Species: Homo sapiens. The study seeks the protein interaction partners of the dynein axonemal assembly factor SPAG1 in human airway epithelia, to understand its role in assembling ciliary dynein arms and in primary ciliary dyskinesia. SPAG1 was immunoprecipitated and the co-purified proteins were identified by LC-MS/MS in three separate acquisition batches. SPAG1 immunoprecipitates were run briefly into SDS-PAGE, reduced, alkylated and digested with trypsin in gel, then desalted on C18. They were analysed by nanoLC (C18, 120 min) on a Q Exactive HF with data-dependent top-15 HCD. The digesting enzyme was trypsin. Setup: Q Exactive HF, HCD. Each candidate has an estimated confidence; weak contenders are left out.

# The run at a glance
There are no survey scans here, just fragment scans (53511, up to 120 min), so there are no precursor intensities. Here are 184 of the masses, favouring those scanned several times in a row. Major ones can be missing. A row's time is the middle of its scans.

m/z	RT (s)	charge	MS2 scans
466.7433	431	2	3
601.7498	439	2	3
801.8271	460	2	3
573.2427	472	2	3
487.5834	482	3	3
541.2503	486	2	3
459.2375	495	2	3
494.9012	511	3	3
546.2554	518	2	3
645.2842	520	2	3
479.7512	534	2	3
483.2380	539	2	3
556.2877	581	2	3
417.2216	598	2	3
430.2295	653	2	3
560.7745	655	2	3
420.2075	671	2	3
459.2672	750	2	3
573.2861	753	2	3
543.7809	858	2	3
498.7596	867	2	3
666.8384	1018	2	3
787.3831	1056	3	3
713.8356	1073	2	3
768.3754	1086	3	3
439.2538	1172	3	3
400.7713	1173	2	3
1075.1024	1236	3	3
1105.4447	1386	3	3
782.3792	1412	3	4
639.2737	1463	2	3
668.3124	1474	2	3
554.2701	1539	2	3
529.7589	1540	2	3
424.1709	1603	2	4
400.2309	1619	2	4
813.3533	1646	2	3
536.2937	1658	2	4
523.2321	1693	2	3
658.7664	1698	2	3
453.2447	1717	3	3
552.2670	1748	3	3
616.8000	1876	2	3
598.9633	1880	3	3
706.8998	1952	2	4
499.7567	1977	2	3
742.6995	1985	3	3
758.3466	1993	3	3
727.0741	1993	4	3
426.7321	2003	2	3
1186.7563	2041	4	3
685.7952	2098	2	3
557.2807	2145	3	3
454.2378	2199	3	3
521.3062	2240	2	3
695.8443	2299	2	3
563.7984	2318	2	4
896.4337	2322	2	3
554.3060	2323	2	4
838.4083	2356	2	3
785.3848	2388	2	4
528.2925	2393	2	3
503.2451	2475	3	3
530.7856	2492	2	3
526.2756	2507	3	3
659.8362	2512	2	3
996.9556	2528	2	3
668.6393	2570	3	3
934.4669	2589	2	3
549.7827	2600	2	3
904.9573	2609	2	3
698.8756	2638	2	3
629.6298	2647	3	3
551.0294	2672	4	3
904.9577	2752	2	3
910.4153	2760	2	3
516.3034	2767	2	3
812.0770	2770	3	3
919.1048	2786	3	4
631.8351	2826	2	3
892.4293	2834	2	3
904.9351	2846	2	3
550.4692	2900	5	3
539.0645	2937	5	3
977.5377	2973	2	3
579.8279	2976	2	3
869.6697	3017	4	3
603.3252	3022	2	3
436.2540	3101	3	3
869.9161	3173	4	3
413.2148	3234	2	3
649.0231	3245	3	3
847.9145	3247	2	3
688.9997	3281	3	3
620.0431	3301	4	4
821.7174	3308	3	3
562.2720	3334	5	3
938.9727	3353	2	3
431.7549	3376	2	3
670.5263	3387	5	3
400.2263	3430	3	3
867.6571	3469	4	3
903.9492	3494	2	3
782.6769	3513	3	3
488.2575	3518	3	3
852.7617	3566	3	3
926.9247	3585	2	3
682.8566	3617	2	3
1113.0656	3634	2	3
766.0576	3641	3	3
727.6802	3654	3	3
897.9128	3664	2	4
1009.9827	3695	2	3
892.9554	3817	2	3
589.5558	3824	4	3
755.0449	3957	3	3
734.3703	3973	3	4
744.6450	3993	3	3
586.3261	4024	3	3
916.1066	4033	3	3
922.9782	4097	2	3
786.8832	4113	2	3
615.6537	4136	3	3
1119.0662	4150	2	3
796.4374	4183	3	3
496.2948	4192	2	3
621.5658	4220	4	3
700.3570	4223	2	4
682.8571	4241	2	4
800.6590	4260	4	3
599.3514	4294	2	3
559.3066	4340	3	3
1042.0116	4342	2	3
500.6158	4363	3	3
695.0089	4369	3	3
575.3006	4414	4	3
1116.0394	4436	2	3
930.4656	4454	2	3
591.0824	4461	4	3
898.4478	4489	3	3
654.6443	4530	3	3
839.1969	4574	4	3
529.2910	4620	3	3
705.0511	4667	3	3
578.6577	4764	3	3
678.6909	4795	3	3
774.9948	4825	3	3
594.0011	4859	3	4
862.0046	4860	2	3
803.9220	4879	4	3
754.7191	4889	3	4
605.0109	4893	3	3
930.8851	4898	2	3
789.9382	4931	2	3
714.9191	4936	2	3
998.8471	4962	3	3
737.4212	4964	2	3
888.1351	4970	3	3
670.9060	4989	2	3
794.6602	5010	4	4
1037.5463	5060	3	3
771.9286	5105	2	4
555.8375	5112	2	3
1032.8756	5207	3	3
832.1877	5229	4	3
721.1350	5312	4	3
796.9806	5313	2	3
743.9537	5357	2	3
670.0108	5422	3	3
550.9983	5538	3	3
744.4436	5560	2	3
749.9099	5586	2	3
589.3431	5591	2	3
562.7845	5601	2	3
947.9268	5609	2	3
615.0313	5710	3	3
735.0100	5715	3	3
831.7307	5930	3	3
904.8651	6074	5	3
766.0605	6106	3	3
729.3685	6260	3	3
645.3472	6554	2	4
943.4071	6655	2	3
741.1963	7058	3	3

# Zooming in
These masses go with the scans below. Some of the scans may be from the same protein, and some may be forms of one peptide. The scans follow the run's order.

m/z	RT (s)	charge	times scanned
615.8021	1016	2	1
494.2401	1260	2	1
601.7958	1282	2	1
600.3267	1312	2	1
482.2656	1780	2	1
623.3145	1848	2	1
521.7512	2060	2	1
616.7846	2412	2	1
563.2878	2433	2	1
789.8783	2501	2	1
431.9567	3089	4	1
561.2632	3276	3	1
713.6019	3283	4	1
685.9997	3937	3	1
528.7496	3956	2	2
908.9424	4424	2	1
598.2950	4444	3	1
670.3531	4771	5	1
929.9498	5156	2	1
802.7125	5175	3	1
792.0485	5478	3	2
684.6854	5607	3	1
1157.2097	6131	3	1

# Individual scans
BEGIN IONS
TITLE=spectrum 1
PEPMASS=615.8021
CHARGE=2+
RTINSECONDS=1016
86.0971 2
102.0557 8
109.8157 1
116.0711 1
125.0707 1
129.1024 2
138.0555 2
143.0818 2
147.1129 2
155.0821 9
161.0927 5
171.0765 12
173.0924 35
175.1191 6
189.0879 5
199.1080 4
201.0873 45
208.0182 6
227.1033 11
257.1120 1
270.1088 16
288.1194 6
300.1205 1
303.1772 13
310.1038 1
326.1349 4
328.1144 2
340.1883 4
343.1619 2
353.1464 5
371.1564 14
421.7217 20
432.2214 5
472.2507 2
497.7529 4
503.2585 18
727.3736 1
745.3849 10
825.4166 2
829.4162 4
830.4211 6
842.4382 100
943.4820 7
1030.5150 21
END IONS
Suggested sequence: AESTPEIAEQR
Confidence in the match: 0.99
From: COP9 signalosome complex subunit 1 (GPS1, Q13098)
Peak assignments:
y7+	842.4382
b2+	201.0873
a2+	173.0924
y9+	1030.5150
y7++	421.7217
y4+	503.2585
b3-H2O+	270.1088
b4-H2O+	371.1564
y2+	303.1772
int. ST-H2O	171.0765
int. PE	227.1033
y6+	745.3849
immonium E	102.0557
y8+	943.4820
y1+	175.1191
b3+	288.1194
y3+	432.2214
int. ST-CO	161.0927
int. ST	189.0879
int. PEI	340.1883
int. TP	199.1080
immonium L/I	86.0971
y8++	472.2507
y7-NH3+	825.4166
y6-H2O+	727.3736

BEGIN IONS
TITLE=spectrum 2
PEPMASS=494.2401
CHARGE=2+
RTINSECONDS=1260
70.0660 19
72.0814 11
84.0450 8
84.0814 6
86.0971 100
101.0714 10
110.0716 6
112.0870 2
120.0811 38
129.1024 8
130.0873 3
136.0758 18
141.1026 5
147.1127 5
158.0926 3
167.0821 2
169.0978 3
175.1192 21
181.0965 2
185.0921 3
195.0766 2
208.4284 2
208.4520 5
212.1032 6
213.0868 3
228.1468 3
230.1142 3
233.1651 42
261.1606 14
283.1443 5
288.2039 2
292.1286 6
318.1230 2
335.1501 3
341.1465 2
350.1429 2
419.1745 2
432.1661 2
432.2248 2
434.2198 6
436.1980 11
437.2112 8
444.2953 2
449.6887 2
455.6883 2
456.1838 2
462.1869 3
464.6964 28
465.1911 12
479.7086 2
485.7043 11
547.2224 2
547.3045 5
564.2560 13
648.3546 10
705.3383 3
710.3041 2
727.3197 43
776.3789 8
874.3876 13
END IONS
Suggested sequence: IFYQTC[Carbamidomethyl]R
Confidence in the match: 0.99
From: Cyclin-G-associated kinase (GAK, O14976)
Peak assignments:
immonium L/I	86.0971
y5+	727.3197
a2+	233.1651
immonium F	120.0811
y1+	175.1192
immonium Y	136.0758
b2+	261.1606
y6+	874.3876
y4+	564.2560
y3+	436.1980
immonium Q	101.0714
immonium Q-NH3	84.0450
int. QT-H2O	212.1032
int. YQ	292.1286
y2+	335.1501
int. QT	230.1142
y1-NH3+	158.0926
y2-NH3+	318.1230
immonium R-NH3	112.0870
y3-NH3+	419.1745

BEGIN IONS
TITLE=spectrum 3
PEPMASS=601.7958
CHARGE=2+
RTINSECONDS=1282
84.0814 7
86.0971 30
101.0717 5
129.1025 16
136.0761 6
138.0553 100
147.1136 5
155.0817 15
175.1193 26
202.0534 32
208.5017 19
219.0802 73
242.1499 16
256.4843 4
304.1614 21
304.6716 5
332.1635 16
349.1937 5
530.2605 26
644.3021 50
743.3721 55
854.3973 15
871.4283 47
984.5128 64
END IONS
Suggested sequence: AM[Oxidation]LQVNPEER
Confidence in the match: 0.99
From: Cyclin-G-associated kinase (GAK, O14976)
Peak assignments:
b2+	219.0802
y8+	984.5128
y6+	743.3721
y5+	644.3021
y7+	871.4283
immonium L/I	86.0971
y1+	175.1193
y4+	530.2605
y2+	304.1614
b3+	332.1635
int. LQ	242.1499
b2-CH4SO+	155.0817
y7-NH3+	854.3973
immonium Q	101.0717

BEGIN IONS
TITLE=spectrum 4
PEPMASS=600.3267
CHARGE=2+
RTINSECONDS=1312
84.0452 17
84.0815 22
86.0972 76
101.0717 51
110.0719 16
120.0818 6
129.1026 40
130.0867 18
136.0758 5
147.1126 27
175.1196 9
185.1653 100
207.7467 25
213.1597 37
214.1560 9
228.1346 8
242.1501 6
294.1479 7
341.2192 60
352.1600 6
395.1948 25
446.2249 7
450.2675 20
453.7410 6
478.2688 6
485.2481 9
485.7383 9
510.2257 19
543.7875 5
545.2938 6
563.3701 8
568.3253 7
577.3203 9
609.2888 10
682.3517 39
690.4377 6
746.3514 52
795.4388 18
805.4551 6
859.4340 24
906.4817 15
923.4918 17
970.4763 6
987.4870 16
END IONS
Suggested sequence: LVQIHVDTM[Oxidation]K
Confidence in the match: 0.99
From: Deoxynucleoside triphosphate triphosphohydrolase SAMHD1 (SAMHD1, Q9Y3Z3)
Peak assignments:
a2+	185.1653
immonium L/I	86.0972
b3+	341.2192
y6+	746.3514
immonium Q	101.0717
y1-H2O+	129.1026
y6-CH4SO+	682.3517
b2+	213.1597
y1+	147.1126
y3+	395.1948
y7+	859.4340
immonium K-NH3	84.0815
y4+	510.2257
y7-CH4SO+	795.4388
y1-NH3+	130.0867
y8-CH4SO+	923.4918
immonium Q-NH3	84.0452
y8+	987.4870
immonium H	110.0719
y5+	609.2888
y8-NH3++	485.7383
y8-H2O++	485.2481
int. QI-CO	214.1560
int. VQ	228.1346
y2+	294.1479
precursor-CH4SO++	568.3253
y4-CH4SO+	446.2249
int. QI	242.1501
int. HVD	352.1600
y5-CH4SO+	545.2938
b6+	690.4377
b7+	805.4551
y8-NH3+	970.4763
y9++	543.7875

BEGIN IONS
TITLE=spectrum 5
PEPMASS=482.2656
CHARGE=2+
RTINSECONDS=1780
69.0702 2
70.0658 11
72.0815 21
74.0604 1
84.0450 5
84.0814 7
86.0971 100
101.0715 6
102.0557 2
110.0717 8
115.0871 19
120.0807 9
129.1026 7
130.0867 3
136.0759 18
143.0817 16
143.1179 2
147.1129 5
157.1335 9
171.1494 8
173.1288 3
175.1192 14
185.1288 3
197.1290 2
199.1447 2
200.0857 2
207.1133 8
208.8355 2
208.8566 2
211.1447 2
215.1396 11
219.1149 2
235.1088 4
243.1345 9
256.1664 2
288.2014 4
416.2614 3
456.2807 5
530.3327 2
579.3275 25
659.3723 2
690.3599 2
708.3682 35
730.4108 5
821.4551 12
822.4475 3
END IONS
Suggested sequence: AAIEYQLR
Confidence in the match: 0.99
From: Intraflagellar transport protein 70A (IFT70A, Q86WT1) (or a close relative)
Peak assignments:
immonium L/I	86.0971
y5+	708.3682
y4+	579.3275
a2+	115.0871
immonium Y	136.0759
b2+	143.0817
y1+	175.1192
y6+	821.4551
int. IE-CO	215.1396
int. AI-CO	157.1335
int. IE	243.1345
immonium Q	101.0715
immonium E-H2O	84.0450
y2+	288.2014
int. AI	185.1288
y3+	416.2614
b3+	256.1664
y5-H2O+	690.3599
immonium E	102.0557

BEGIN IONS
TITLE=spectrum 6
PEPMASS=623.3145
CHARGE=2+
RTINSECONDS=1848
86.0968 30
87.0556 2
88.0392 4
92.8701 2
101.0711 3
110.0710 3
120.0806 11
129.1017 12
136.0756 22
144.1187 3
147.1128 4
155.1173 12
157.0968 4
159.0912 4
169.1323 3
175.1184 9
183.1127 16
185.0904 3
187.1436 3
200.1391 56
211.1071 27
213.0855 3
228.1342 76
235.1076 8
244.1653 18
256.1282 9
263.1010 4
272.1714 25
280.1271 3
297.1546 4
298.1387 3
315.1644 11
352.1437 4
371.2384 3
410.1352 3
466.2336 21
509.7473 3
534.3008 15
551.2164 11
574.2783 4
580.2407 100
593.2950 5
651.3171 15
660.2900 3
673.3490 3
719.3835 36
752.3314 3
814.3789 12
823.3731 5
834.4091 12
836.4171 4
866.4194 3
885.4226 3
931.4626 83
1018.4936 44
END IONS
Suggested sequence: NLSPDGQYVPR
Confidence in the match: 0.99
From: Anterior gradient protein 3 (AGR3, Q8TD06)
Peak assignments:
y8+	931.4626
b2+	228.1342
a2+	200.1391
y9+	1018.4936
y6+	719.3835
immonium L/I	86.0968
b2-NH3+	211.1071
y2+	272.1714
immonium Y	136.0756
y8++	466.2336
y4+	534.3008
y7+	834.4091
b3+	315.1644
y1+	175.1184
int. SP-CO	157.0968
immonium D	88.0392
b3-H2O+	297.1546
b3-NH3+	298.1387
y9++	509.7473
y3+	371.2384
int. PD	213.0855
immonium Q	101.0711
int. SP	185.0904
a1+	87.0556

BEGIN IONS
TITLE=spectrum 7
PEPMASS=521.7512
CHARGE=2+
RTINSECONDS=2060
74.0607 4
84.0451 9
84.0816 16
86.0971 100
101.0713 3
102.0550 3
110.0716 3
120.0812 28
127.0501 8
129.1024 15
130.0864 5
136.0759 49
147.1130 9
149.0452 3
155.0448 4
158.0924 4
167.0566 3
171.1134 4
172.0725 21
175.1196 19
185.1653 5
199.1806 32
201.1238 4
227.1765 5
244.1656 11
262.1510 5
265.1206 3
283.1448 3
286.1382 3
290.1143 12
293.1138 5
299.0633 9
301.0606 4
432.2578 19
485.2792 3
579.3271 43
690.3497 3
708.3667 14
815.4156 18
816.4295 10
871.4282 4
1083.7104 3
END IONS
Suggested sequence: GNYEFGISR
Confidence in the match: 0.99
From: Intraflagellar transport protein 70A (IFT70A, Q86WT1)
Peak assignments:
immonium L/I	86.0971
immonium Y	136.0759
y5+	579.3271
immonium F	120.0812
b2+	172.0725
y4+	432.2578
y1+	175.1196
y6+	708.3667
immonium E-H2O	84.0451
y2+	262.1510
int. YE	293.1138
y7+	871.4282
int. IS	201.1238
b2-NH3+	155.0448
int. GI	171.1134
y1-NH3+	158.0924
immonium E	102.0550
int. YE-CO	265.1206

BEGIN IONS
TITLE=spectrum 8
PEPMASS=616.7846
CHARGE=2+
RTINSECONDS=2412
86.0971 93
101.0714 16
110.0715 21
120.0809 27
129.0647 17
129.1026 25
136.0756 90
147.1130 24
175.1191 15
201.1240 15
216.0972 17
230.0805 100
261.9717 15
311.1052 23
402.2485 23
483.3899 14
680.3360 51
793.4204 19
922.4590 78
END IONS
Suggested sequence: YM[Oxidation]ELYDLNR
Confidence in the match: 0.99
From: BBSome complex member BBS2 (BBS2, Q9BXC9)
Peak assignments:
immonium L/I	86.0971
immonium Y	136.0756
y7+	922.4590
y5+	680.3360
b2+	311.1052
y3+	402.2485
y6+	793.4204
y1+	175.1191

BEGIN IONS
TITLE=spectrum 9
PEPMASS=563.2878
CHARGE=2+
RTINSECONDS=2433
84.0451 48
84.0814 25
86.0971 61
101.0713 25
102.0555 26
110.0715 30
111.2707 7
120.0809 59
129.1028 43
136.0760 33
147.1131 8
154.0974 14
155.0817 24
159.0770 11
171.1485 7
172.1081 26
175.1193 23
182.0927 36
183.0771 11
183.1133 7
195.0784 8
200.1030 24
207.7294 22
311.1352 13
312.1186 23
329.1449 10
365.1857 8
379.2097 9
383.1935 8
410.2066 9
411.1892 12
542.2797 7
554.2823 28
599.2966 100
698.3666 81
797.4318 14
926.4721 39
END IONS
Suggested sequence: QAEVVGYFGR
Confidence in the match: 0.99
From: WD repeat-containing protein 35 (WDR35, Q9P2L0)
Peak assignments:
y5+	599.2966
y6+	698.3666
immonium F	120.0809
immonium E-H2O	84.0451
y8+	926.4721
b2-H2O+	182.0927
immonium Y	136.0760
precursor-H2O++	554.2823
a2+	172.1081
immonium E	102.0555
a1+	101.0713
b2+	200.1030
y1+	175.1193
b3-NH3+	312.1186
y7+	797.4318
b3-H2O+	311.1352
b4-NH3+	411.1892
b2-NH3+	183.0771
b3+	329.1449
b4-H2O+	410.2066
y3+	379.2097
y4+	542.2797

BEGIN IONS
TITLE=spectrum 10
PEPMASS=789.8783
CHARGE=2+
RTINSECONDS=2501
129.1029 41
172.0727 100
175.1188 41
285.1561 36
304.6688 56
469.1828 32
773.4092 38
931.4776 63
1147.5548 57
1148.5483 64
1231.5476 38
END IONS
Suggested sequence: GNLM[Oxidation]DTSAEQDLIR
Confidence in the match: 0.90
From: BBSome complex member BBS2 (BBS2, Q9BXC9)
Peak assignments:
b2+	172.0727
y10+ isotope	1148.5483
y8+	931.4776
y10+	1147.5548
y1+	175.1188
y6+	773.4092
b3+	285.1561

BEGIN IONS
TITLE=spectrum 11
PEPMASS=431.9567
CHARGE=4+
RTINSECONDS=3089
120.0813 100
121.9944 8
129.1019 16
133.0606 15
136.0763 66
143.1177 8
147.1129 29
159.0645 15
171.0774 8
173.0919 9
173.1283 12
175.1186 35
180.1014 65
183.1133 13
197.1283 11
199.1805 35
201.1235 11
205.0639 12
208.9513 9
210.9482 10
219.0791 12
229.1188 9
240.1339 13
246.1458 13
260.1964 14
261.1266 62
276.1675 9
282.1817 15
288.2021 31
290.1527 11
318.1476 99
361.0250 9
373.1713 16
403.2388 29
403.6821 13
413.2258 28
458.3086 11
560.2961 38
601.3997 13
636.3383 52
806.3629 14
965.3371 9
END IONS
Suggested sequence: DKEVGNLYDMFHTR
Confidence in the match: 0.90
From: Deoxynucleoside triphosphate triphosphohydrolase SAMHD1 (SAMHD1, Q9Y3Z3)
Peak assignments:
immonium F	120.0813
immonium Y	136.0763
y4+	560.2961
y1+	175.1186
y3+	413.2258
b3+	373.1713
y6+	806.3629
y6++	403.6821
y2+	276.1675

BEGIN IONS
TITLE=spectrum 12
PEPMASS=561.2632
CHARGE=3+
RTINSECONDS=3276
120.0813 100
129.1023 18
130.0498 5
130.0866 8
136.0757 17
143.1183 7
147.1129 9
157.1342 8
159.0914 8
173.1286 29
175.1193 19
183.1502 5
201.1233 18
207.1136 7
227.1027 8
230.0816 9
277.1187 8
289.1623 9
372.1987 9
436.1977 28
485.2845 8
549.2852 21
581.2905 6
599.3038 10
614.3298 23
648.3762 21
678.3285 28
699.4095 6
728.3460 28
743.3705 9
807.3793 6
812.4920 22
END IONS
Suggested sequence: TPLSEAEFEEIM[Oxidation]NR
Confidence in the match: 0.99
From: Cleavage and polyadenylation specificity factor subunit 6 (CPSF6, Q16630)
Peak assignments:
immonium F	120.0813
int. LS-CO	173.1286
y5+	678.3285
y3+	436.1977
b7+	728.3460
y5-CH4SO+	614.3298
y4+	549.2852
y1+	175.1193
int. LS	201.1233
b6+	599.3038
y6-CH4SO+	743.3705
y3-CH4SO+	372.1987
y2+	289.1623
y4-CH4SO+	485.2845
int. EF	277.1187
b6-H2O+	581.2905

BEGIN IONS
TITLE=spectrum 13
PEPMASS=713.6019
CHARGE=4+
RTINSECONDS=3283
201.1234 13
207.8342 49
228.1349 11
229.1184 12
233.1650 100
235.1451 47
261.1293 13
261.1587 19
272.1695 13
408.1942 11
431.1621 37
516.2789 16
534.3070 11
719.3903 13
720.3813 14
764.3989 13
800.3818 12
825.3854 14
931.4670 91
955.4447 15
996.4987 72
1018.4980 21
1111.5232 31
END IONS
Against scan 6, the neutral mass is about 1605.76 Da heavier. Recurring here: scan 6's y2+, y4+, y6+, y8+ and y9+.
Suggested sequence: FIM[Oxidation]LNLM[Oxidation]HETTDKNLSPDGQYVPR
Confidence in the match: 0.90
From: Anterior gradient protein 3 (AGR3, Q8TD06)
Peak assignments:
a2+	233.1650
y8+	931.4670
y9+	1018.4980
b2+	261.1587
y6+	719.3903
y2+	272.1695
int. LS	201.1234
int. IM[Oxidation]	261.1293
int. LN	228.1349
b3+	408.1942
y4+	534.3070

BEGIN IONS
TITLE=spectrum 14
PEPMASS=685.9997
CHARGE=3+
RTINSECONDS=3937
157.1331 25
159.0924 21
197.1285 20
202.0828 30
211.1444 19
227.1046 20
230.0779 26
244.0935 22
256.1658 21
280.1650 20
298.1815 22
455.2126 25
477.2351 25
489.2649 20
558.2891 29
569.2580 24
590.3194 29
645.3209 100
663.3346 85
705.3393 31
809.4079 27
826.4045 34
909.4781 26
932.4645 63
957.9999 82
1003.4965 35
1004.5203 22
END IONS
Suggested sequence: NDPELDQQLANLDLNSEK
Confidence in the match: 0.90
From: ATP-dependent RNA helicase DDX3Y (DDX3Y, O15523)
Peak assignments:
y8+	932.4645
y9+	1003.4965
y6+	705.3393
a2+	202.0828
y5+	590.3194
b2+	230.0779
int. DPEL	455.2126
y4+	477.2351
b5+	569.2580

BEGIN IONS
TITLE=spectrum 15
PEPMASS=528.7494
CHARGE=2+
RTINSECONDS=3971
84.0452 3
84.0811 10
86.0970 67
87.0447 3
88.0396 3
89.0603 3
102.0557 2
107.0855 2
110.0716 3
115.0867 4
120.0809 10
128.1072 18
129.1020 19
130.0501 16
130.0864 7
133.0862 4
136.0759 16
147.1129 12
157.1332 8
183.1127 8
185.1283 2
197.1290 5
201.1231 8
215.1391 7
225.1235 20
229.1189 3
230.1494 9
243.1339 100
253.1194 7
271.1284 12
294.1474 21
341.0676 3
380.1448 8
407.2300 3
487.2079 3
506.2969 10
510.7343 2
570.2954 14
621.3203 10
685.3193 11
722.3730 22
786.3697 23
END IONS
Suggested sequence: ELEDM[Oxidation]YLK
Confidence in the match: 0.99
From: Switch-associated protein 70 (SWAP70, Q9UH65)
Peak assignments:
b2+	243.1339
immonium L/I	86.0970
b2-H2O+	225.1235
y1-H2O+	129.1020
immonium Y	136.0759
y4+	570.2954
y1+	147.1129
y5+	685.3193
y5-CH4SO+	621.3203
y4-CH4SO+	506.2969
immonium K-NH3	84.0811
y1-NH3+	130.0864
a2+	215.1391
immonium D	88.0396
immonium E-H2O	84.0452
b4+	487.2079
a1+	102.0557

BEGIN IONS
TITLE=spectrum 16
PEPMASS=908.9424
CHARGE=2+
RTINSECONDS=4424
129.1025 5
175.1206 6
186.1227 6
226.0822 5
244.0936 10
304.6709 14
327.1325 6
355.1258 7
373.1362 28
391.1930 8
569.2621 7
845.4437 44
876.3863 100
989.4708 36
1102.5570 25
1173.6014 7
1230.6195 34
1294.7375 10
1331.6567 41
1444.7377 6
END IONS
Suggested sequence: ENEITGALLPC[Carbamidomethyl]LDESR
Confidence in the match: 0.99
From: Deoxynucleoside triphosphate triphosphohydrolase SAMHD1 (SAMHD1, Q9Y3Z3)
Peak assignments:
y7+	876.3863
y12+	1331.6567
y8+	989.4708
y11+	1230.6195
b3+	373.1362
y9+	1102.5570
b2+	244.0936
y3+	391.1930
y10+	1173.6014
b5-H2O+	569.2621
b3-H2O+	355.1258
y13+	1444.7377
y1+	175.1206
b2-H2O+	226.0822

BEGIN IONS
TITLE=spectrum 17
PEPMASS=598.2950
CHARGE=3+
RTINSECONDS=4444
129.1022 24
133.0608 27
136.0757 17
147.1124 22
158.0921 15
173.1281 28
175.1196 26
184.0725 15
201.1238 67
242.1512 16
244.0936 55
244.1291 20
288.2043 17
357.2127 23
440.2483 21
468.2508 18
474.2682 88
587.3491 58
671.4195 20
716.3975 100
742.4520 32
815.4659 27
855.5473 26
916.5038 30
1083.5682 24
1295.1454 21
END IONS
Suggested sequence: DQSDFVGQTVELGELR
Confidence in the match: 0.99
From: Cyclin-G-associated kinase (GAK, O14976)
Peak assignments:
y6+	716.3975
y4+	474.2682
int. TV	201.1238
y5+	587.3491
b2+	244.0936
int. TV-CO	173.1281
y7+	815.4659
y1+	175.1196
y2+	288.2043
y1-NH3+	158.0921

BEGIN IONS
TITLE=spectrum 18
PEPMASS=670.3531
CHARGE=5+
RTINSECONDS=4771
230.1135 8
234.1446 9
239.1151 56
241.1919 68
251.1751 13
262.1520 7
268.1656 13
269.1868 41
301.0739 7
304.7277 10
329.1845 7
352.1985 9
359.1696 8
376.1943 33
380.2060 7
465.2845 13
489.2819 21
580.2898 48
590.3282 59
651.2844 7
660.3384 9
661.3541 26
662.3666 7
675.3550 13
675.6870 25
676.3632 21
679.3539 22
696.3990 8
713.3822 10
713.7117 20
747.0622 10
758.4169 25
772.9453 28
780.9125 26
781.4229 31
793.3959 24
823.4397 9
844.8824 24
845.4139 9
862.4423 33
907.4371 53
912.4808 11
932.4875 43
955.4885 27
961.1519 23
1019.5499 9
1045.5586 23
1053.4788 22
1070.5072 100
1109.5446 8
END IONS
Suggested sequence: HVINM[Oxidation]C[Carbamidomethyl]LN[Deamidated]VIKVSVYLQNWSHVLSYVSK
Confidence in the match: 0.20
Other possibilities: HVIN[Deamidated]M[Oxidation]C[Carbamidomethyl]LNVIKVSVYLQNWSHVLSYVSK [0.20]; HVINM[Oxidation]C[Carbamidomethyl]LNVIKVSVYLQNWSHVLSYVSK at M+1 [0.15]; something else [0.45]
The 1 Da shift has two readings: isotope or deamidation.
From: COP9 signalosome complex subunit 1 (GPS1, Q13098), if the peptide is right
Peak assignments (first sequence):
y14++	862.4423
y16++	955.4885
y13++	780.9125
y9+	1019.5499
y2+	234.1446
y11++	660.3384
y6+	696.3990

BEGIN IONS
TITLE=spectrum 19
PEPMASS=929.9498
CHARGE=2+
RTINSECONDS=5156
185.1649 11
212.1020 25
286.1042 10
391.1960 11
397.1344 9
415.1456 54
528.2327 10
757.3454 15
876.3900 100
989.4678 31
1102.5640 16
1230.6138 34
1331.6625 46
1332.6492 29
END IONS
Against scan 16, this peptide measures about 42.01 Da heavier. Recurring here: that scan's y3+, y7+, y8+, y9+, y11+ and y12+. Moved by the same mass: scan 16's b2+ to 286.1042, b3+ to 415.1456.
Suggested sequence: [Acetyl]-ENEITGALLPC[Carbamidomethyl]LDESR
Confidence in the match: 0.90
From: Deoxynucleoside triphosphate triphosphohydrolase SAMHD1 (SAMHD1, Q9Y3Z3)
Peak assignments:
y7+	876.3900
b3+	415.1456
y12+	1331.6625
y11+	1230.6138
y8+	989.4678
y9+	1102.5640
b7+	757.3454
y3+	391.1960
b2+	286.1042
b4+	528.2327
b3-H2O+	397.1344

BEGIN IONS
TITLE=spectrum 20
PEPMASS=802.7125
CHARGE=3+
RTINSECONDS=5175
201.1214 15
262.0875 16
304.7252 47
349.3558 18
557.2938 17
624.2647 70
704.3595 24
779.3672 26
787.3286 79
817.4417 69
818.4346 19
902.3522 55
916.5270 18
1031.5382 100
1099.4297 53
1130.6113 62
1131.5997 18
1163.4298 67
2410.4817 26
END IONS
Suggested sequence: LKAEDFIVDVINM[Oxidation]DYGM[Dioxidation]QEK
Confidence in the match: 0.85
Other possibilities: something else [0.15]
From: Deoxynucleoside triphosphate triphosphohydrolase SAMHD1 (SAMHD1, Q9Y3Z3)
Peak assignments:
b9+	1031.5382
y6+	787.3286
y5+	624.2647
b7+	817.4417
y9+	1163.4298
b10+	1130.6113
y7+	902.3522
y9-CH4SO+	1099.4297
b6+	704.3595
b5+	557.2938
int. NM[Oxidation]	262.0875

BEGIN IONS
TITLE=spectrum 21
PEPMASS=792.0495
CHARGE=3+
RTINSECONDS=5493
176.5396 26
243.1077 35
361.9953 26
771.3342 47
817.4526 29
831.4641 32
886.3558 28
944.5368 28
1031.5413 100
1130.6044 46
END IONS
Against scan 20, this peptide measures about 31.99 Da lighter. Shared peaks include that scan's b7+, b9+ and b10+.
Suggested sequence: LKAEDFIVDVINMDYGM[Oxidation]QEK
Confidence in the match: 0.90
From: Deoxynucleoside triphosphate triphosphohydrolase SAMHD1 (SAMHD1, Q9Y3Z3)
Peak assignments:
b9+	1031.5413
y6+	771.3342
b10+	1130.6044
b7+	817.4526
y7+	886.3558

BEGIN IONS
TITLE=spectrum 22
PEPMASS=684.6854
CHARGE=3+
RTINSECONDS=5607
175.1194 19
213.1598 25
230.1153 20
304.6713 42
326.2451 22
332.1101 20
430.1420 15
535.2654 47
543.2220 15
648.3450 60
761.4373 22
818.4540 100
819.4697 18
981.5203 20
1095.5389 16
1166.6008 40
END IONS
Suggested sequence: SEDITQIVANYGLIC[Carbamidomethyl]VTR
Confidence in the match: 0.90
From: Nicotinamide/nicotinic acid mononucleotide adenylyltransferase 1 (NMNAT1, Q9HAN9)
Peak assignments:
y7+	818.4540
y5+	648.3450
y4+	535.2654
y10+	1166.6008
int. IV	213.1598
y6+	761.4373
int. TQ	230.1153
b3+	332.1101
y8+	981.5203
y1+	175.1194

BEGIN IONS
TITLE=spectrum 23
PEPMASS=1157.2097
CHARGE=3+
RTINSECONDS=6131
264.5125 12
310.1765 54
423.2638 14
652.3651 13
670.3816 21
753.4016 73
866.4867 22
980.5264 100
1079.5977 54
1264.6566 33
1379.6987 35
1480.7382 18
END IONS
Suggested sequence: SLVEQLLSGEGGEESGGDNETDGQVNLGC[Carbamidomethyl]LLYK at M+2
Confidence in the match: 0.85
Other possibilities: SLVEQLLSGEGGEESGGDN[Deamidated]ETDGQVNLGC[Carbamidomethyl]LLYK at M+1 [0.05]
The 1 Da shift has two readings: isotope or deamidation.
From: Intraflagellar transport protein 70A (IFT70A, Q86WT1)
Peak assignments (first sequence):
y8+	980.5264
y6+	753.4016
y2+	310.1765
y9+	1079.5977
y12+	1379.6987
y11+	1264.6566
y7+	866.4867
b6+	670.3816
y13+	1480.7382
y3+	423.2638
b6-H2O+	652.3651

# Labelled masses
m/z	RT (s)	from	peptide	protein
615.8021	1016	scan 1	AESTPEIAEQR	GPS1
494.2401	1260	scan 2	IFYQTC[Carbamidomethyl]R	GAK
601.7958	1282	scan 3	AM[Oxidation]LQVNPEER	GAK
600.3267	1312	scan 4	LVQIHVDTM[Oxidation]K	SAMHD1
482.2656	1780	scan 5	AAIEYQLR	IFT70A (or a close relative)
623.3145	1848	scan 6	NLSPDGQYVPR	AGR3
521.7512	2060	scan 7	GNYEFGISR	IFT70A
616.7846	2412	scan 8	YM[Oxidation]ELYDLNR	BBS2
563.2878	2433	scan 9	QAEVVGYFGR	WDR35
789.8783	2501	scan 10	GNLM[Oxidation]DTSAEQDLIR	BBS2
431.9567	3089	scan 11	DKEVGNLYDMFHTR	SAMHD1
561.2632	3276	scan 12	TPLSEAEFEEIM[Oxidation]NR	CPSF6
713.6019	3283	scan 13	FIM[Oxidation]LNLM[Oxidation]HETTDKNLSPDGQYVPR	AGR3
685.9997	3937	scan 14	NDPELDQQLANLDLNSEK	DDX3Y
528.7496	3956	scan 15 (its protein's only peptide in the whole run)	ELEDM[Oxidation]YLK	SWAP70 (rests on one peptide)
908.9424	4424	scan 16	ENEITGALLPC[Carbamidomethyl]LDESR	SAMHD1
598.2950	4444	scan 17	DQSDFVGQTVELGELR	GAK
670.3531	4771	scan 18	HVINM[Oxidation]C[Carbamidomethyl]LN[Deamidated]VIKVSVYLQNWSHVLSYVSK (only a guess)	GPS1, if the peptide is right
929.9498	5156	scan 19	[Acetyl]-ENEITGALLPC[Carbamidomethyl]LDESR	SAMHD1
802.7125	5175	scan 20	LKAEDFIVDVINM[Oxidation]DYGM[Dioxidation]QEK	SAMHD1
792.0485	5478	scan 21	LKAEDFIVDVINMDYGM[Oxidation]QEK	SAMHD1
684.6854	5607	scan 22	SEDITQIVANYGLIC[Carbamidomethyl]VTR	NMNAT1
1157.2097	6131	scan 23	SLVEQLLSGEGGEESGGDNETDGQVNLGC[Carbamidomethyl]LLYK at M+2	IFT70A

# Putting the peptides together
- Scans 2, 3 and 17: 3 peptides of Cyclin-G-associated kinase (GAK, O14976). These scans cover residues 24-39, 151-157 and 294-303 of its 1311 residues.
- Scans 4, 11, 16, 19, 20 and 21: 4 peptides of Deoxynucleoside triphosphate triphosphohydrolase SAMHD1 (SAMHD1, Q9Y3Z3). These scans cover residues 70-85, 107-116, 353-366 and 493-512 of its 626 residues.
- Scans 5, 7 and 23: 3 peptides of Intraflagellar transport protein 70A (IFT70A, Q86WT1). These scans cover residues 134-166, 258-265 and 558-566 of its 665 residues. 1 of the peptides could also come from a close relative.
- Scans 6 and 13: 2 peptides of Anterior gradient protein 3 (AGR3, Q8TD06). These scans cover residues 95-118 of its 166 residues.
- Scans 8 and 10: 2 peptides of BBSome complex member BBS2 (BBS2, Q9BXC9). These scans cover residues 326-339 and 644-652 of its 721 residues.